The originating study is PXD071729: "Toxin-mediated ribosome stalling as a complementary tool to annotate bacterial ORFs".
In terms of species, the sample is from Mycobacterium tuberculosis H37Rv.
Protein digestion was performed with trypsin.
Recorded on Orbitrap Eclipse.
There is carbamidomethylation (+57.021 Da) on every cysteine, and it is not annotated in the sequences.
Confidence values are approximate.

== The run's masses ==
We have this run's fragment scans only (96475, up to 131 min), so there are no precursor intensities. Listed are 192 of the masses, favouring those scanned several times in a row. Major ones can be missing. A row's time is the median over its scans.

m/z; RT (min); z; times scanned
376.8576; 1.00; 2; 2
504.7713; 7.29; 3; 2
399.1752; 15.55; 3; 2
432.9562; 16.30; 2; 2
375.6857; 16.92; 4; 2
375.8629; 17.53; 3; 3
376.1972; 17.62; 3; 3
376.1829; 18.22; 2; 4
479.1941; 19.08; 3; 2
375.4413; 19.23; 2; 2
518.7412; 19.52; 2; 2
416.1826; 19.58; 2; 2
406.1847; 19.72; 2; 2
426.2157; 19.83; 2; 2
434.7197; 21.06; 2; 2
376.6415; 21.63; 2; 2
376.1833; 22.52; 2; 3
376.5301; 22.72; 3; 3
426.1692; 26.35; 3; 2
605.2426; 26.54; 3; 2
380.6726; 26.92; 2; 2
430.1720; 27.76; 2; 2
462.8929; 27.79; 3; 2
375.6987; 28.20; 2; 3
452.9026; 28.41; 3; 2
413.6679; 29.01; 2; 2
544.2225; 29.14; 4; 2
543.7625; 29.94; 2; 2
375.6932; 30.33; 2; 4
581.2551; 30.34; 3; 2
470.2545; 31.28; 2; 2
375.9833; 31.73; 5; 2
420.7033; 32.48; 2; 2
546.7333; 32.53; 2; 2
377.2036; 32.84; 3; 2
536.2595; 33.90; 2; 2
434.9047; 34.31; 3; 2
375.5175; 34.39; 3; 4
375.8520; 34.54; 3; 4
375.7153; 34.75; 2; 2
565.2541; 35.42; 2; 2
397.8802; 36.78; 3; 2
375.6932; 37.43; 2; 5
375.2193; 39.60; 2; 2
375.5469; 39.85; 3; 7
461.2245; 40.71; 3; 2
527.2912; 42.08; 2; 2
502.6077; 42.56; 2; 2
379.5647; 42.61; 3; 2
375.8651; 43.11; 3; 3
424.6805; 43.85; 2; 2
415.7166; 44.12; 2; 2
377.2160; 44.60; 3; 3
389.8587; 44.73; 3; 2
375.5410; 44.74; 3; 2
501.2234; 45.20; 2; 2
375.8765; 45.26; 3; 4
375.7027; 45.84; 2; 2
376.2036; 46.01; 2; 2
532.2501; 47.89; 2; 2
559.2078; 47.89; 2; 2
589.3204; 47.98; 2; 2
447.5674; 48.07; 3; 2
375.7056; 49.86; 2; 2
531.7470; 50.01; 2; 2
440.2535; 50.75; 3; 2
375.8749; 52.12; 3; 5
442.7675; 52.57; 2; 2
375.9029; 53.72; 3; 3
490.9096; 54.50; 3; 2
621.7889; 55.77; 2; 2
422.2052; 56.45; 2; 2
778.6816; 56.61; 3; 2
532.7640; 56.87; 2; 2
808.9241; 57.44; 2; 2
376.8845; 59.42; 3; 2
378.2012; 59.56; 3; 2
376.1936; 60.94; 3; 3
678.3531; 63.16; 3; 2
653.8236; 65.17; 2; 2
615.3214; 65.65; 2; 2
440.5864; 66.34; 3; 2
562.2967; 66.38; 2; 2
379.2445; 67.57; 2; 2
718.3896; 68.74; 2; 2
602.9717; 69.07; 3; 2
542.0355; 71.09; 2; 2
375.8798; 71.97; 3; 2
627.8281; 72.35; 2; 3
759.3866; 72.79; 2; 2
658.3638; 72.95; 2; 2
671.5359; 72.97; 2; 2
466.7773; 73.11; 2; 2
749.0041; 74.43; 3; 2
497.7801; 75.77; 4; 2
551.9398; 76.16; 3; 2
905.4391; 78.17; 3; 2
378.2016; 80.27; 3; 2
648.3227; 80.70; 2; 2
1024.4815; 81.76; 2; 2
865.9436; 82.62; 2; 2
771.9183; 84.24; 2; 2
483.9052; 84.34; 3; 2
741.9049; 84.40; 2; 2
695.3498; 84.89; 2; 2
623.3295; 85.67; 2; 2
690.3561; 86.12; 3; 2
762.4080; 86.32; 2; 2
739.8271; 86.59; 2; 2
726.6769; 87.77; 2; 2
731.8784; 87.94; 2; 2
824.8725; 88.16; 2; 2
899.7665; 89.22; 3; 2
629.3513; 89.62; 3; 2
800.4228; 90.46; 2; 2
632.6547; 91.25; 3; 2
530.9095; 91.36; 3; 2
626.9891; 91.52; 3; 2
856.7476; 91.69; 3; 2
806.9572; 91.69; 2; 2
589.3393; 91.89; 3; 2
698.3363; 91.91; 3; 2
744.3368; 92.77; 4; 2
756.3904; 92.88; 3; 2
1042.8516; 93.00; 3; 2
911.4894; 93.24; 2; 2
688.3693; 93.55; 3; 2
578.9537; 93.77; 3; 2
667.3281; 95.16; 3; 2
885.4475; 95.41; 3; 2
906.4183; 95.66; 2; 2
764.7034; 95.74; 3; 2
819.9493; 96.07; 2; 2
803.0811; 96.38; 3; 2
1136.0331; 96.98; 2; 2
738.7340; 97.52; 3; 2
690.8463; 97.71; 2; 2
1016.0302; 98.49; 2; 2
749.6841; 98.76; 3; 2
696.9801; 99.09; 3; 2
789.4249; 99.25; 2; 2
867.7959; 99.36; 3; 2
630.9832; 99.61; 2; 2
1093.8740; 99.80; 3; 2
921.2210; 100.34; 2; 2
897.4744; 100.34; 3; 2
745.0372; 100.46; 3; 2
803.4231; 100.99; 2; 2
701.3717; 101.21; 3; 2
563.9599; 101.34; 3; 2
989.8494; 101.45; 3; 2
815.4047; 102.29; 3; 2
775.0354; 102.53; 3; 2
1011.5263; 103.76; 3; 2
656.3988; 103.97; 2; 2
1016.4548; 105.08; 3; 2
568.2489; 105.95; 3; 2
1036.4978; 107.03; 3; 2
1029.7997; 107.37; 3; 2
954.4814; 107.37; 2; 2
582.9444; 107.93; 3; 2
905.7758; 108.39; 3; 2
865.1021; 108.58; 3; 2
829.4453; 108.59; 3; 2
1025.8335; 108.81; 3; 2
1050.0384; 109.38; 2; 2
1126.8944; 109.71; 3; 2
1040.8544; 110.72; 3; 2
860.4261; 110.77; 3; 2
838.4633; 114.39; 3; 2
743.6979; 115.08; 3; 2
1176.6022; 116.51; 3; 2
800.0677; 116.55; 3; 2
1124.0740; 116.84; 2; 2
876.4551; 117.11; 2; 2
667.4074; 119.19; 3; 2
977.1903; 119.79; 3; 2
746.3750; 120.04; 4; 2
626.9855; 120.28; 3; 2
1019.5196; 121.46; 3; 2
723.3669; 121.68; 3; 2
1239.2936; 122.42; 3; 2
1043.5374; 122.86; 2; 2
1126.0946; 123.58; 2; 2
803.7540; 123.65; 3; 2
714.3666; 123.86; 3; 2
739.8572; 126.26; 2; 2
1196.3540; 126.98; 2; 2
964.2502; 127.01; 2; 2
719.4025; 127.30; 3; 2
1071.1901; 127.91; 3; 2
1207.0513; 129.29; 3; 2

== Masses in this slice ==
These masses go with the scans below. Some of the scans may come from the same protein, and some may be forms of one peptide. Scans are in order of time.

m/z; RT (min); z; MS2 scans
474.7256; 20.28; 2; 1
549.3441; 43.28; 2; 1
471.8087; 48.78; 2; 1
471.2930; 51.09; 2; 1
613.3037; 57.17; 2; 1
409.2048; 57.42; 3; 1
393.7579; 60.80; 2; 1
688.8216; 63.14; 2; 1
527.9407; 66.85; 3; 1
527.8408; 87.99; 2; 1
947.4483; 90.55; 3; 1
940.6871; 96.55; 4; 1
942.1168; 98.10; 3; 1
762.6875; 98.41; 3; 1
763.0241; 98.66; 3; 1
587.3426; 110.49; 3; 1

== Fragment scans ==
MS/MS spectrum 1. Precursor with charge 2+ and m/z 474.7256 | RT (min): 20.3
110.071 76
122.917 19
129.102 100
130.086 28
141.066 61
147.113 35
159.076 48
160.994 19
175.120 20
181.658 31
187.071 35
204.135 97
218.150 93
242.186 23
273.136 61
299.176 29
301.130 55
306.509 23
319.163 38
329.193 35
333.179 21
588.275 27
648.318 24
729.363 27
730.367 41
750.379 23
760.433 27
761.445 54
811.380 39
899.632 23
Best candidate: HYTEVDGK
Match probability: 0.99
Close rivals: nothing close
Fragment annotation:
imm(H) 110.071
y1-H2O 129.102
y1-NH3 130.086
y1 147.113
y2 204.135
a2 273.136
b2 301.130
y3 319.163
y6 648.318
y7 811.380

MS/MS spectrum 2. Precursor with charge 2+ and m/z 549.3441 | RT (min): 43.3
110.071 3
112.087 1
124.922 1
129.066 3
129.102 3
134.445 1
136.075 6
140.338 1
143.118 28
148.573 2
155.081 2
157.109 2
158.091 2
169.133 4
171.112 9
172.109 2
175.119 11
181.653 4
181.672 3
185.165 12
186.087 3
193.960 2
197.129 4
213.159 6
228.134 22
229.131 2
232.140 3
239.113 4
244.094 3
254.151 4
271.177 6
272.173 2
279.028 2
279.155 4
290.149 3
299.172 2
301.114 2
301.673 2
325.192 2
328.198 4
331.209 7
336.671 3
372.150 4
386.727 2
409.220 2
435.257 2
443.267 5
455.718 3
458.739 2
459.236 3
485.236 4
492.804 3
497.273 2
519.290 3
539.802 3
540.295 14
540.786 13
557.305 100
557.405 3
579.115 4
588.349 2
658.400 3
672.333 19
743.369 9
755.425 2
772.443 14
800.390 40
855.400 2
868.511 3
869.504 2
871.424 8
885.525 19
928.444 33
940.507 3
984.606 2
Best candidate: IVINNQLKR
Match probability: 0.99
Close rivals: nothing close
Fragment annotation:
imm(R-NH3) 112.087
y1-H2O 157.109
y1-NH3 158.091
y1 175.119
a2 185.165
b2 213.159
y6²⁺ 386.727
y7²⁺ 443.267
y8²⁺ 492.804
y5 658.400
y6-NH3 755.425
y6 772.443
y7-NH3 868.511
y7 885.525
y8 984.606
Likely co-fragmented peptide: GLGAGADPEVGR (2+, m/z 549.78): b2 171.112, b3 228.134, y2 232.140, b4 299.172, y3 331.209, y5 557.305, y6 672.333, y7 743.369, y8 800.390, y9 871.424, y10 928.444

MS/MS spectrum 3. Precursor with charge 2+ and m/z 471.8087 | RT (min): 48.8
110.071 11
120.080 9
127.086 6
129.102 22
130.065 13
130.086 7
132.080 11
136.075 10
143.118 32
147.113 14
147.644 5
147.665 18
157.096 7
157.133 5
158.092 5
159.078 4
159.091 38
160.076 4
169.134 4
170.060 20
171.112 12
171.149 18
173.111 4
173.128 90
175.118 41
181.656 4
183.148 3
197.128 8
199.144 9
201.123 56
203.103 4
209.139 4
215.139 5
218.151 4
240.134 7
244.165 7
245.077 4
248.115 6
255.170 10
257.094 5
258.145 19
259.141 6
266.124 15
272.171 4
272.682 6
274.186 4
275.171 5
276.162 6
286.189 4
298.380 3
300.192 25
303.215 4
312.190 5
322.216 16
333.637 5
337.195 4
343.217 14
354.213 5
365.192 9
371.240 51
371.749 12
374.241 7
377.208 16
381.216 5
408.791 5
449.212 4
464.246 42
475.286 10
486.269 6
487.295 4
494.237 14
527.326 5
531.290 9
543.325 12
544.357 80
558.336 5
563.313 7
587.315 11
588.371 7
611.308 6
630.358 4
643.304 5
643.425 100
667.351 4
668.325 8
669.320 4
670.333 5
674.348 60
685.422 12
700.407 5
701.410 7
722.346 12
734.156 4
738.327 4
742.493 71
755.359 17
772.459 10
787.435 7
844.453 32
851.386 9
Best candidate: SLVVAGIKR
Match probability: 0.99
Close rivals: nothing close
Fragment annotation:
y1-NH3 158.092
a2 173.128
y1 175.118
b2 201.123
y5²⁺ 272.682
y2-NH3 286.189
b3 300.192
y2 303.215
y6²⁺ 322.216
y7²⁺ 371.749
y5 544.357
y6 643.425
y7 742.493
Likely co-fragmented peptide: VGISTDPVR (2+, m/z 472.26): b2 157.096, y2 274.186, y3 371.240, y4 486.269, y5 587.315, y6 674.348, y7 787.435, y8 844.453

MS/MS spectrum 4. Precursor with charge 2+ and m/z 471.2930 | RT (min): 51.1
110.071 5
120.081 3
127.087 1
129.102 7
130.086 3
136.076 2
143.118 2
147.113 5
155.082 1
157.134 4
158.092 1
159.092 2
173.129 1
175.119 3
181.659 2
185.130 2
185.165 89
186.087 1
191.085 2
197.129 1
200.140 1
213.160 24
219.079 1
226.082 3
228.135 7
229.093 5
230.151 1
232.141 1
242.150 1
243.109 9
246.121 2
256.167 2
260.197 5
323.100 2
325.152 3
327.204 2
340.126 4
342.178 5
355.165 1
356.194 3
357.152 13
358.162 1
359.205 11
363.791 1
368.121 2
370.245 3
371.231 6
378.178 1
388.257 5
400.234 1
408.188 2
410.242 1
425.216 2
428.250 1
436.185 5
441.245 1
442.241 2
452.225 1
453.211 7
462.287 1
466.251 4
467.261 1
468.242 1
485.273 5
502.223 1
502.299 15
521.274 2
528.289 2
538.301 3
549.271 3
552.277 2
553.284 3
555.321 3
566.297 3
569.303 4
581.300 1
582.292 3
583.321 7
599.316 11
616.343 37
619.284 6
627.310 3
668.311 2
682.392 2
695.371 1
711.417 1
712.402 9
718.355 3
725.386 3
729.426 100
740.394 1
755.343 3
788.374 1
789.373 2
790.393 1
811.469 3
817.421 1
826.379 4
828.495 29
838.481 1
Relative to scan 2, this peptide measures about 156.10 Da lighter. Shared peaks include scan 2's b2. Moved by the same mass: that scan's y5 to 502.299 (y4 here), y6 to 616.343 (y5 here), y7 to 729.426 (y6 here), y8 to 828.495 (y7 here).
Best candidate: IVINNQLK
Match probability: 0.99
Close rivals: nothing close
Fragment annotation:
y1-H2O 129.102
y1-NH3 130.086
y1 147.113
a2 185.165
int IN-CO 200.140
b2 213.160
int IN 228.135
int NN 229.093
int QL 242.150
int NQ 243.109
y2 260.197
int VIN 327.204
int INN 342.178
int NQL 356.194
int NNQ 357.152
y3-H2O 370.245
y3-NH3 371.231
y3 388.257
int VINN 441.245
precursor-H2O²⁺ 462.287
y4-NH3 485.273
y4 502.299
y5-NH3 599.316
y5 616.343
b6 682.392
y6-NH3 712.402
y6 729.426
y7-NH3 811.469
y7 828.495
Likely co-fragmented peptide: M[Oxidation]ALAALASDSPHGR (3+, m/z 471.57): y1 175.119, b2 219.079, y2 232.141, y4 466.251, y5 553.284, y6 668.311, y7 755.343, y8 826.379

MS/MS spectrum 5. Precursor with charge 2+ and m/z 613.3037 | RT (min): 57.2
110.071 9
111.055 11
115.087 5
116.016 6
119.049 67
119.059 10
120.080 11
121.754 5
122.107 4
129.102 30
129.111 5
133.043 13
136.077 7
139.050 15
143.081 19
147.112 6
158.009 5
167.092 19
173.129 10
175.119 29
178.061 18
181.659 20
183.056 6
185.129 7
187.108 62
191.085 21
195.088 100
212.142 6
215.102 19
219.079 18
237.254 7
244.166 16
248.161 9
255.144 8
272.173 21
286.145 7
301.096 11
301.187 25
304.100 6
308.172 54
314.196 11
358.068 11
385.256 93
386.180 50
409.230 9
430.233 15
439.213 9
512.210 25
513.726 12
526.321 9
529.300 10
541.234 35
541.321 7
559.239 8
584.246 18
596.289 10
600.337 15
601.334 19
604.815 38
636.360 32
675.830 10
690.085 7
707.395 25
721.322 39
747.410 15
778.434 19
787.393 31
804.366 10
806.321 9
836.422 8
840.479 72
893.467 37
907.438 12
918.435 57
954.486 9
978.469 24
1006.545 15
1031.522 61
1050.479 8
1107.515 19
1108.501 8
Best candidate: GHLMADTDPLR
Match probability: 0.98
Close rivals: nothing close
Fragment annotation:
imm(H) 110.071
a2 167.092
y1 175.119
b2 195.088
b3 308.172
y3 385.256
b4 439.213
y5 601.334
y7 787.393
y8 918.435
y9 1031.522
Likely co-fragmented peptide: SMIDAAGGLHPR (2+, m/z 612.81): b2 219.079, y2 272.173, y3 409.230, y6 636.360, y7 707.395, y8 778.434, y10 1006.545

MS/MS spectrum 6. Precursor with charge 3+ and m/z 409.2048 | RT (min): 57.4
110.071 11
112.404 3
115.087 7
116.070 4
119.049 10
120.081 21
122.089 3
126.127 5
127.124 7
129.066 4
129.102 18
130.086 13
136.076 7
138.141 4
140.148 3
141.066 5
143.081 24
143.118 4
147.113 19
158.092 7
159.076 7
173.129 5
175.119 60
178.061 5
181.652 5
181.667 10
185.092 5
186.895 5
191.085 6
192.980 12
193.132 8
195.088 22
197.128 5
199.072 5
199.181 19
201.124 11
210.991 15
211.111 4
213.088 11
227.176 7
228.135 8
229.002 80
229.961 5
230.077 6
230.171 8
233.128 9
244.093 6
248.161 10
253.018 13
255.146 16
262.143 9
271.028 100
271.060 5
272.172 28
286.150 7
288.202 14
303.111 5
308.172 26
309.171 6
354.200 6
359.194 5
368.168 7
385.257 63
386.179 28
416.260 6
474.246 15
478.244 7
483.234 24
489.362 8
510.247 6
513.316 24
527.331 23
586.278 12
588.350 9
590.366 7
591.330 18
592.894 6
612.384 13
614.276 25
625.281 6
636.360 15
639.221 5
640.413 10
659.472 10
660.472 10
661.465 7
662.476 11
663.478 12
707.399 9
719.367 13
Same neutral mass as scan 5, in a different charge state and at about the same time. The peaks in common include that scan's b2, b3, y1 and y3.
Best candidate: GHLMADTDPLR
Match probability: 0.99
Close rivals: nothing close
Fragment annotation:
imm(H) 110.071
y1-NH3 158.092
y1 175.119
y3²⁺ 193.132
b2 195.088
y2 288.202
b3 308.172
y3 385.257
b5 510.247
b6 625.281
Likely co-fragmented peptide: RNDPMVQIPR (3+, m/z 409.22): y2 272.172, b3 386.179, b4 483.234, y4 513.316, y5 612.384, b5 614.276

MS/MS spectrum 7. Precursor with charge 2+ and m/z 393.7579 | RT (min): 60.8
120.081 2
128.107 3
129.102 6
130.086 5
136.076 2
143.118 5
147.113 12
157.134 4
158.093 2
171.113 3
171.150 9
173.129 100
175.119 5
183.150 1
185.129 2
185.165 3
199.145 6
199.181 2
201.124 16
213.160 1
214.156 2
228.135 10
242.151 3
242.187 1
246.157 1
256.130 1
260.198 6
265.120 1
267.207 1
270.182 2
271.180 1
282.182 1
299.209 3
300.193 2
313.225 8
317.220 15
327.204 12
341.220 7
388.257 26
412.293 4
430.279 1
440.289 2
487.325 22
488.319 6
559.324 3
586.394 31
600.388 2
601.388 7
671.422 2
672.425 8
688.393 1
Compared with scan 3, the neutral mass is about 156.10 Da lighter. The peaks in common include scan 3's b2 and b3. Moved by the same mass: that scan's y2 to 147.113 (y1 here), y5 to 388.257 (y4 here), y6 to 487.325 (y5 here), y7 to 586.394 (y6 here).
Best candidate: SLVVAGIK
Match probability: 0.99
Close rivals: nothing close
Fragment annotation:
y1-H2O 129.102
y1-NH3 130.086
int VA-CO 143.118
y1 147.113
int VA 171.113
int VV-CO 171.150
a2 173.129
int LV-CO 185.165
int VV 199.145
b2 201.124
int LV 213.160
int VAG 228.135
int AGI 242.151
y2-H2O 242.187
y2 260.198
int VVA 270.182
b3-H2O 282.182
y3-H2O 299.209
b3 300.193
y3 317.220
int VVAG 327.204
int VAGI 341.220
y4 388.257
y5 487.325
y6 586.394

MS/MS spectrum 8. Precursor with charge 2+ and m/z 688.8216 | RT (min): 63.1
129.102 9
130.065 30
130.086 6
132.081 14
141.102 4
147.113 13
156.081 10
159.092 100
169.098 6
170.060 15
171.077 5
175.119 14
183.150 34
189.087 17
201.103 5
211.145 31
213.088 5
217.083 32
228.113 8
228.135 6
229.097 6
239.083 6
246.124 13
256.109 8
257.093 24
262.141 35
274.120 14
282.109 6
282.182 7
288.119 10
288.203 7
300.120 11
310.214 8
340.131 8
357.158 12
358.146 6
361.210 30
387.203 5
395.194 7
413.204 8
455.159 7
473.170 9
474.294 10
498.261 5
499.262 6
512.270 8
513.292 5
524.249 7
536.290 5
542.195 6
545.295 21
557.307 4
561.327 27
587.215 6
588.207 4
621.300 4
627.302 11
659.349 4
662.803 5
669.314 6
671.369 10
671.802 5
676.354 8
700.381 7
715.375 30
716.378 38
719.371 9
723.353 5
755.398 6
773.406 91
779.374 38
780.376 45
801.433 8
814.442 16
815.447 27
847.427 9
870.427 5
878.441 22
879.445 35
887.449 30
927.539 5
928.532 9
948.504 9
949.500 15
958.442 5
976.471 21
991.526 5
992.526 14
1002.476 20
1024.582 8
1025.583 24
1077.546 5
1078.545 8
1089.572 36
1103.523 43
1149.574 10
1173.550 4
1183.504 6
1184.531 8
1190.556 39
Best candidate: WSTDNPDSIVDK
Match probability: 0.99
Close rivals: nothing close
Fragment annotation:
y1-H2O 129.102
y1-NH3 130.086
y1 147.113
imm(W) 159.092
a2 246.124
b2-H2O 256.109
y2 262.141
b2 274.120
int PDS-H2O 282.109
int PDS 300.120
b3-H2O 357.158
y3 361.210
y7²⁺ 387.203
int PDSI 413.204
y4 474.294
int PDSIV 512.270
y5 561.327
b5-NH3 587.215
int PDSIVD 627.302
y6 676.354
y7-H2O 755.398
y7 773.406
y8-NH3 870.427
y8 887.449
y9 1002.476
y10 1103.523
y11 1190.556

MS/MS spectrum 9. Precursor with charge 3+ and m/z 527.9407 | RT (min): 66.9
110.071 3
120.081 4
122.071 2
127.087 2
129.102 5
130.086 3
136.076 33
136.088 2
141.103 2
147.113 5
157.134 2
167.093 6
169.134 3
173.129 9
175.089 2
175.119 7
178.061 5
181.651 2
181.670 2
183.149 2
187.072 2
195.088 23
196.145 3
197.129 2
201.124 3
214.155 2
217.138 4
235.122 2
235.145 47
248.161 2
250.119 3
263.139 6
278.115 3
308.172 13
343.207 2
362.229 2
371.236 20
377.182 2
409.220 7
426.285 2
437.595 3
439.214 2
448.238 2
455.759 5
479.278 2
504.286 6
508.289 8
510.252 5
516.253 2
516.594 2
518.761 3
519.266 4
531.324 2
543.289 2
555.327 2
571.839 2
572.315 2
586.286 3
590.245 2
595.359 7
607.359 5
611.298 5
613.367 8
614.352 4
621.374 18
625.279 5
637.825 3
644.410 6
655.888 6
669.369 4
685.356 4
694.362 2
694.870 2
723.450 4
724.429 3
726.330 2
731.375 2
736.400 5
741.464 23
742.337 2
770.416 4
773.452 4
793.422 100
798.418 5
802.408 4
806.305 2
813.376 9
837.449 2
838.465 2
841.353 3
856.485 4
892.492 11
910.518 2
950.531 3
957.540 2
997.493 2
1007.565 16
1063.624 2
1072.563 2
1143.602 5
Against scan 5, the neutral mass is about 356.21 Da heavier. Shared peaks include scan 5's b2, b3 and b4. Shifted by that mass: scan 5's y1 to 531.324 (y4 here), y3 to 741.464 (y6 here), y5 to 957.540 (y8 here), y7 to 1143.602 (y10 here).
Best candidate: GHLMADTDPLRLDK
Match probability: 0.99
Close rivals: nothing close
Fragment annotation:
imm(H) 110.071
y1-H2O 129.102
y1-NH3 130.086
y1 147.113
a2 167.093
b2 195.088
b3 308.172
y6-H2O²⁺ 362.229
y6²⁺ 371.236
b4 439.214
y8²⁺ 479.278
b5 510.252
y4 531.324
int PLRLD 595.359
b6 625.279
y11²⁺ 637.825
y5 644.410
y12-H2O²⁺ 685.356
y12²⁺ 694.362
y6-H2O 723.450
y6-NH3 724.429
b7 726.330
y6 741.464
b8 841.353
y7 856.485
y8 957.540
y9 1072.563
y10 1143.602
Likely co-fragmented peptide: YVGDLVAYR (2+, m/z 528.28): y1 175.119, b2 263.139, y3 409.220, y4 508.289, y5 621.374, y6 736.400, y7 793.422, y8 892.492

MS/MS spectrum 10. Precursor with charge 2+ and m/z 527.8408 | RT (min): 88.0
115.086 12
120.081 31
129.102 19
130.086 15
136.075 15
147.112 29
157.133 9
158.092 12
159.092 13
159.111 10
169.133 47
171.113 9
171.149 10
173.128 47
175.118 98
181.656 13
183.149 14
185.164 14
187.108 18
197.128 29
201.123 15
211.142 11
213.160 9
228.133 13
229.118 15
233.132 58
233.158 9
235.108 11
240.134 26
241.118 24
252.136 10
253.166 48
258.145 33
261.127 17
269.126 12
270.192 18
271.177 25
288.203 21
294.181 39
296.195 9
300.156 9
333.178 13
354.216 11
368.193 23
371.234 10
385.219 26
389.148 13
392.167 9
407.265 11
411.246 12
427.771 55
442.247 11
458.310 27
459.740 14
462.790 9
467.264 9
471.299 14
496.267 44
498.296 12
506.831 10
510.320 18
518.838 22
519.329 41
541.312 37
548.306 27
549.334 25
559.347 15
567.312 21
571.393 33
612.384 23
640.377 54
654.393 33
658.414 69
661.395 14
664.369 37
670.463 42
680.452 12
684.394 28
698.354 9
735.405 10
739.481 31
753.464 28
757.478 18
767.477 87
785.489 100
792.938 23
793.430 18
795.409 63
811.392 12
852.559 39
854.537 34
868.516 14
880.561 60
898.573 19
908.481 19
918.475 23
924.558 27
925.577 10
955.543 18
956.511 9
Best candidate: LRDVLGLLR
Match probability: 0.99
Close rivals: nothing close
Fragment annotation:
y1-NH3 158.092
y1 175.118
b2-NH3 253.166
b2 270.192
y2-NH3 271.177
y2 288.203
b3-NH3 368.193
b3 385.219
y4 458.310
y8-NH3²⁺ 462.790
b4-NH3 467.264
y8²⁺ 471.299
precursor-H2O²⁺ 518.838
precursor-NH3²⁺ 519.329
y5 571.393
b6 654.393
y6 670.463
a7 739.481
b7 767.477
y7 785.489
b8 880.561
y8-NH3 924.558
Likely co-fragmented peptide: SLPVVLIADK (2+, m/z 527.83): y1 147.112, b2 201.123, y3 333.178, y5 559.347, y6 658.414, y7 757.478, y8 854.537

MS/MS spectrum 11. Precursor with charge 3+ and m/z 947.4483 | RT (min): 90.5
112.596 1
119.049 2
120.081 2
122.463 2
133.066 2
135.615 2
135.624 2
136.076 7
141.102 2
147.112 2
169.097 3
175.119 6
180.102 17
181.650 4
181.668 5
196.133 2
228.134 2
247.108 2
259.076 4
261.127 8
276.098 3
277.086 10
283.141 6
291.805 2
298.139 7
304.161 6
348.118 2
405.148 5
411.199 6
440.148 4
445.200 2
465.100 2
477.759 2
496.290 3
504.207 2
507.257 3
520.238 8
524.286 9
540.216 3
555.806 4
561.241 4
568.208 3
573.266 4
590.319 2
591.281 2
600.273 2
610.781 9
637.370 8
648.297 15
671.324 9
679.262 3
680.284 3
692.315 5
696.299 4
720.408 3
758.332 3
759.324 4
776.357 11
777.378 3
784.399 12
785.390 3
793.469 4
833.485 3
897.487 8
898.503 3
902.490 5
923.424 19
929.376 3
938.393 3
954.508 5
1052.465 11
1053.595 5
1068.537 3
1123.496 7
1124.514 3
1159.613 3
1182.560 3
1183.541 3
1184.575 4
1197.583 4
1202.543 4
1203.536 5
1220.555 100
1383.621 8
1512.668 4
Best candidate: LM[Oxidation]PGQGAIIGVGAM[Oxidation]EYPAEFQGASEER
Match probability: 0.99
Close rivals: nothing close
Fragment annotation:
imm(F) 120.081
imm(Y) 136.076
int PA-CO 141.102
int PA 169.097
y1 175.119
int VGA 228.134
int M[Oxidation]E-H2O 259.076
b2 261.127
int M[Oxidation]E 277.086
int PGQ 283.141
int PAE 298.139
y2 304.161
int PGQGA 411.199
int M[Oxidation]EY 440.148
y4 520.238
int PGQGAI 524.286
y5-H2O 573.266
y5 591.281
b6 600.273
y11²⁺ 610.781
y6 648.297
b7 671.324
y12²⁺ 692.315
b8-CH4SO 720.408
y7-H2O 758.332
y7-NH3 759.324
y7 776.357
b8 784.399
b9-CH4SO 833.485
b9 897.487
y8 923.424
b10 954.508
y9 1052.465
b11 1053.595
y10 1123.496
y11-H2O 1202.543
y11-NH3 1203.536
y11 1220.555
y12 1383.621
y13 1512.668

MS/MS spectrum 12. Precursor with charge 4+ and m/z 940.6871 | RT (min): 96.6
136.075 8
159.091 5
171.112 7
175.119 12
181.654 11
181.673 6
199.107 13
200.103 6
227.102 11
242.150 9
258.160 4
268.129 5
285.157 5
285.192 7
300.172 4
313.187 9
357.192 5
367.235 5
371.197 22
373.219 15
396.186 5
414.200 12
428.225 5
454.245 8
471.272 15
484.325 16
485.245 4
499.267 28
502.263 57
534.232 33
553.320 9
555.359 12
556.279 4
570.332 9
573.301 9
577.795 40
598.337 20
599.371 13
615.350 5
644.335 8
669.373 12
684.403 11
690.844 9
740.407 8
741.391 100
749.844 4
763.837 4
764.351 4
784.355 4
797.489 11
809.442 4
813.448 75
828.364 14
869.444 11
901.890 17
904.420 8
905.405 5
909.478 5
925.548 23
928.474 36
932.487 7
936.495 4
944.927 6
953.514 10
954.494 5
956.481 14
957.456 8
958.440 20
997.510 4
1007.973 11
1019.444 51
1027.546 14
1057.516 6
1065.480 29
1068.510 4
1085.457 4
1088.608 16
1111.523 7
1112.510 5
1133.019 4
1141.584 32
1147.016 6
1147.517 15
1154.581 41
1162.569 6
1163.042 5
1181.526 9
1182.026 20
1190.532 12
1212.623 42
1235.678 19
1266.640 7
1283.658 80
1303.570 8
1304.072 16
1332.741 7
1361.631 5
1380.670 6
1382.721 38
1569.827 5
Best candidate: FRDDPSSVDPSWHEFLVDYSPEPTSQPAAEPTR
Match probability: 0.99
Close rivals: nothing close
Fragment annotation:
imm(Y) 136.075
imm(W) 159.091
int PT-CO 171.112
y1 175.119
int PT 199.107
int PE 227.102
y2-H2O 258.160
y7²⁺ 371.197
y3 373.219
int PTSQ 414.200
y4-NH3 485.245
y4 502.263
b4 534.232
y5-NH3 556.279
y5 573.301
y11²⁺ 577.795
y6 644.335
y13²⁺ 690.844
y7 741.391
b13²⁺ 763.837
b14²⁺ 828.364
y8 869.444
b15²⁺ 901.890
b8 904.420
y9 956.481
b16²⁺ 958.440
b17²⁺ 1007.973
b9 1019.444
y10 1057.516
b18²⁺ 1065.480
b19²⁺ 1147.016
b19²⁺ 13C 1147.517
y11 1154.581
b20-H2O²⁺ 1181.526
b20-NH3²⁺ 1182.026
b20²⁺ 1190.532
b22²⁺ 1303.570
b22²⁺ 13C 1304.072
y13 1380.670
Likely co-fragmented peptide: IQEEM[Oxidation]FYQLEAPVLR (2+, m/z 941.48): b2 242.150, y4 484.325, y5 555.359, y6 684.403, y7 797.489, y8 925.548, b8 1085.457, y9 1088.608, y10 1235.678, y11 1382.721

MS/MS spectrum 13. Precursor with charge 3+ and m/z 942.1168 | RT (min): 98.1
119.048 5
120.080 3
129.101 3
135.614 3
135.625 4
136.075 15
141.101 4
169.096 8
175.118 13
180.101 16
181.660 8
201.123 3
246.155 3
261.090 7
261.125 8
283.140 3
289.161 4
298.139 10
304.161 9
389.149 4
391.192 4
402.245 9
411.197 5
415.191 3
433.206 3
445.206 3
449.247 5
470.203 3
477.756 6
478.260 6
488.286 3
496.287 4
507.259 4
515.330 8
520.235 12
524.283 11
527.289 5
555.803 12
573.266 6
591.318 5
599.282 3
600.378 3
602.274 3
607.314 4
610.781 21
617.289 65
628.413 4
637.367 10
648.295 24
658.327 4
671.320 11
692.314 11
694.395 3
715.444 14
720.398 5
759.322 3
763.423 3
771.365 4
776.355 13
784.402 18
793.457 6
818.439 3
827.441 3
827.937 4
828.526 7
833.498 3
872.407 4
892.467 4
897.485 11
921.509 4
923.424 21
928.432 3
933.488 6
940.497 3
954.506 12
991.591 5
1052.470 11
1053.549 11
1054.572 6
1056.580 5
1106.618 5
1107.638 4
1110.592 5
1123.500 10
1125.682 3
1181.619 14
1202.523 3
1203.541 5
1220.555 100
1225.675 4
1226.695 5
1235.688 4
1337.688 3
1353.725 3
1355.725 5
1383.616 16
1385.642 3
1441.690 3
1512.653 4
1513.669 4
Relative to scan 11, this peptide measures about 15.99 Da lighter. Recurring here: scan 11's y8, y9, y10, y11, y11²⁺, y12, y12²⁺ and y13.
Best candidate: LM[Oxidation]PGQGAIIGVGAMEYPAEFQGASEER
Match probability: 0.99
Close rivals: nothing close
Fragment annotation:
imm(F) 120.080
imm(Y) 136.075
int PA-CO 141.101
int PA 169.096
y1 175.118
int ME 261.090
b2 261.125
int PGQ 283.140
int PAE 298.139
y2 304.161
int GAME 389.149
int PGQGA 411.197
y3-H2O 415.191
y3 433.206
int PAEF 445.206
y4 520.235
int PGQGAI 524.283
y5-H2O 573.266
y11-NH3²⁺ 602.274
y11²⁺ 610.781
y6 648.295
b7 671.320
y12²⁺ 692.314
b8-CH4SO 720.398
y7-NH3 759.322
y7 776.355
b8 784.402
b9 897.485
y8 923.424
b10 954.506
y9 1052.470
b12 1110.592
y10 1123.500
b13 1181.619
y11-H2O 1202.523
y11-NH3 1203.541
y11 1220.555
y12 1383.616
b15 1441.690
y13 1512.653
y13 13C 1513.669

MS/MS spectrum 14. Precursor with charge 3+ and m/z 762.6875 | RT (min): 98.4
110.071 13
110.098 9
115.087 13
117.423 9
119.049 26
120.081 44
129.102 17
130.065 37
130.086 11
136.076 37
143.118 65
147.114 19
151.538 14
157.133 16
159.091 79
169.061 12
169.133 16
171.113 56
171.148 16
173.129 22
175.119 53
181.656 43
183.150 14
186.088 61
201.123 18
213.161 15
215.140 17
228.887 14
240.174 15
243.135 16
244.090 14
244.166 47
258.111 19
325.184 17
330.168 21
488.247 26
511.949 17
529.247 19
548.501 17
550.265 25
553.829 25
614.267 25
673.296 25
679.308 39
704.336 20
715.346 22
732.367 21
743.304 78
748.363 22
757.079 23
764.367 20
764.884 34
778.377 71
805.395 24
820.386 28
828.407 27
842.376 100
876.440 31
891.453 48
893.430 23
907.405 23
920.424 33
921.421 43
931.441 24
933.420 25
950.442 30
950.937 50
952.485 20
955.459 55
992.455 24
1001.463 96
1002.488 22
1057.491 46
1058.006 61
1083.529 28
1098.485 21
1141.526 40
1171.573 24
Best candidate: ANISSPFGQNEWLVEEM[Oxidation]YR
Match probability: 0.99
Close rivals: nothing close
Fragment annotation:
imm(F) 120.081
imm(Y) 136.076
imm(W) 159.091
b2-NH3 169.061
y1 175.119
b2 186.088
y4-CH4SO 550.265
y4 614.267
int PFGQNE 673.296
y5-CH4SO 679.308
y5 743.304
y6-CH4SO 778.377
y6 842.376
y14²⁺ 907.405
y15²⁺ 950.937
y7 955.459
y8 1141.526

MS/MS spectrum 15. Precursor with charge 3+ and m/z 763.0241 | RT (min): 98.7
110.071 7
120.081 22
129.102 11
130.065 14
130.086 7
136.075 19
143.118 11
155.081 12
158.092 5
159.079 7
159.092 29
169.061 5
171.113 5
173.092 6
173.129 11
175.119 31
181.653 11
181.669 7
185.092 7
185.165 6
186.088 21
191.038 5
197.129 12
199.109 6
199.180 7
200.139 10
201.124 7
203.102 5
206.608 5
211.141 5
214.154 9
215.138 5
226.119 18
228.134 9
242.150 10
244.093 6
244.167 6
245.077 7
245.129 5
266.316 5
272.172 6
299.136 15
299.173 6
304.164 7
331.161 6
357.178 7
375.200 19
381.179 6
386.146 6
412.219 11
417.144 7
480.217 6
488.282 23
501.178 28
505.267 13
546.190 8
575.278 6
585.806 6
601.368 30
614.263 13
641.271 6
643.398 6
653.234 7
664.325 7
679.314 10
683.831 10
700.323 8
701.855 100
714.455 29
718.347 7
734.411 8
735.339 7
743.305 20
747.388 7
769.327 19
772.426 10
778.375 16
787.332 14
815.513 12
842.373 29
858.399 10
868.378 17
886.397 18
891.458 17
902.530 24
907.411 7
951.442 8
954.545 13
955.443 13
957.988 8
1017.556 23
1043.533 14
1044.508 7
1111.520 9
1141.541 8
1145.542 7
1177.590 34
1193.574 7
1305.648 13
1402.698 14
Best candidate: ANISSPFGQNEWLVEEM[Oxidation]YR at M+1
Match probability: 0.98
Close rivals: nothing close
Fragment annotation:
imm(F) 120.081
imm(Y) 136.075
a2 158.092
imm(W) 159.092
b2-NH3 169.061
y1 175.119
b2 186.088
b3 299.173
y4 614.263
y5 743.305
y6-CH4SO 778.375
y6 842.373
y7-CH4SO 891.458
y14²⁺ 907.411
y8 1141.541

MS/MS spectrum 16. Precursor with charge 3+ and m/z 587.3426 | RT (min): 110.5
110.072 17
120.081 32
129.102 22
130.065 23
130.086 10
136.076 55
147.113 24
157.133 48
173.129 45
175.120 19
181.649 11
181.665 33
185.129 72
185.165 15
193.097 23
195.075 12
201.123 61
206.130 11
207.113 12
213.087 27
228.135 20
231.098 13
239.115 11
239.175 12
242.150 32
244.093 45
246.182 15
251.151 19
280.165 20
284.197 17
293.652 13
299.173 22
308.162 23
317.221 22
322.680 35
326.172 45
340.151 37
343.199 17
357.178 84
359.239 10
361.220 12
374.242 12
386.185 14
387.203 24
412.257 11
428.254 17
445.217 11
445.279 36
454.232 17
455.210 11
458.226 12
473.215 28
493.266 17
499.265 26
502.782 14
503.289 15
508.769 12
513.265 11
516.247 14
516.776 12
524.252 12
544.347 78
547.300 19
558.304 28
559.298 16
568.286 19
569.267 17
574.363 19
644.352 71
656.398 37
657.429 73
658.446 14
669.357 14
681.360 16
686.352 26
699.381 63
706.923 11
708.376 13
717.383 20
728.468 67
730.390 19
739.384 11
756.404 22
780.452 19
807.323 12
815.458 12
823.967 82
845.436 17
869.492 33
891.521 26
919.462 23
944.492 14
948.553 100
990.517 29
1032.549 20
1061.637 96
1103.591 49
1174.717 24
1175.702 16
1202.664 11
Best candidate: ISFTHLLGYALVQAVK
Match probability: 0.99
Close rivals: nothing close
Fragment annotation:
imm(H) 110.072
imm(F) 120.081
y1-H2O 129.102
y1-NH3 130.086
imm(Y) 136.076
y1 147.113
int AL-CO 157.133
a2 173.129
int AL 185.129
b2 201.123
int VQ 228.135
int TH 239.115
y2 246.182
int HL 251.151
int LLG 284.197
b5²⁺ 293.652
int VQA 299.173
y3 317.221
int FTH 386.185
int ALVQ 412.257
y4-NH3 428.254
y4 445.279
int SFTH 473.215
int FTHL 499.265
b9²⁺ 516.776
y5 544.347
b5-H2O 568.286
y12²⁺ 656.398
y6 657.429
b6 699.381
y13²⁺ 706.923
y7 728.468
y14²⁺ 780.452
y15-NH3²⁺ 815.458
y15²⁺ 823.967
b8 869.492
y8 891.521
y9 948.553
b9 1032.549
y10 1061.637
b10 1103.591
y11 1174.717

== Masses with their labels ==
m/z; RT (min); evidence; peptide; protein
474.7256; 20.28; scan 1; HYTEVDGK; kgd
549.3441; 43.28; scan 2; IVINNQLKR; kgd
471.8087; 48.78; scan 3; SLVVAGIKR; kgd
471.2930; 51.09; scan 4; IVINNQLK; kgd
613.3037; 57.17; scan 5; GHLMADTDPLR; kgd
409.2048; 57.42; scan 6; GHLMADTDPLR; kgd
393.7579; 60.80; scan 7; SLVVAGIK; kgd
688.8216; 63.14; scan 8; WSTDNPDSIVDK; kgd
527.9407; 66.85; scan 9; GHLMADTDPLRLDK; kgd
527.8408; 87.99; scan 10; LRDVLGLLR; kgd
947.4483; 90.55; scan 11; LM[Oxidation]PGQGAIIGVGAM[Oxidation]EYPAEFQGASEER; kgd
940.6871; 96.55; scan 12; FRDDPSSVDPSWHEFLVDYSPEPTSQPAAEPTR; kgd
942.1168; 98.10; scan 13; LM[Oxidation]PGQGAIIGVGAMEYPAEFQGASEER; kgd
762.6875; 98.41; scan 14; ANISSPFGQNEWLVEEM[Oxidation]YR; kgd
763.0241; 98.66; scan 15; ANISSPFGQNEWLVEEM[Oxidation]YR at M+1; kgd
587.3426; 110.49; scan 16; ISFTHLLGYALVQAVK; kgd

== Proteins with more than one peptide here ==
- Scans 1, 2, 3, 4, 5, 6, 7, 8, 9, 10, 11, 12, 13, 14, 15 and 16: 13 peptides of Multifunctional 2-oxoglutarate metabolism enzyme (kgd, P9WIS5). These scans cover residues 2-20, 22-54, 143-151, 157-172, 180-187, 212-220, 272-298, 357-368, 383-396 and 434-442 of its 1231 residues.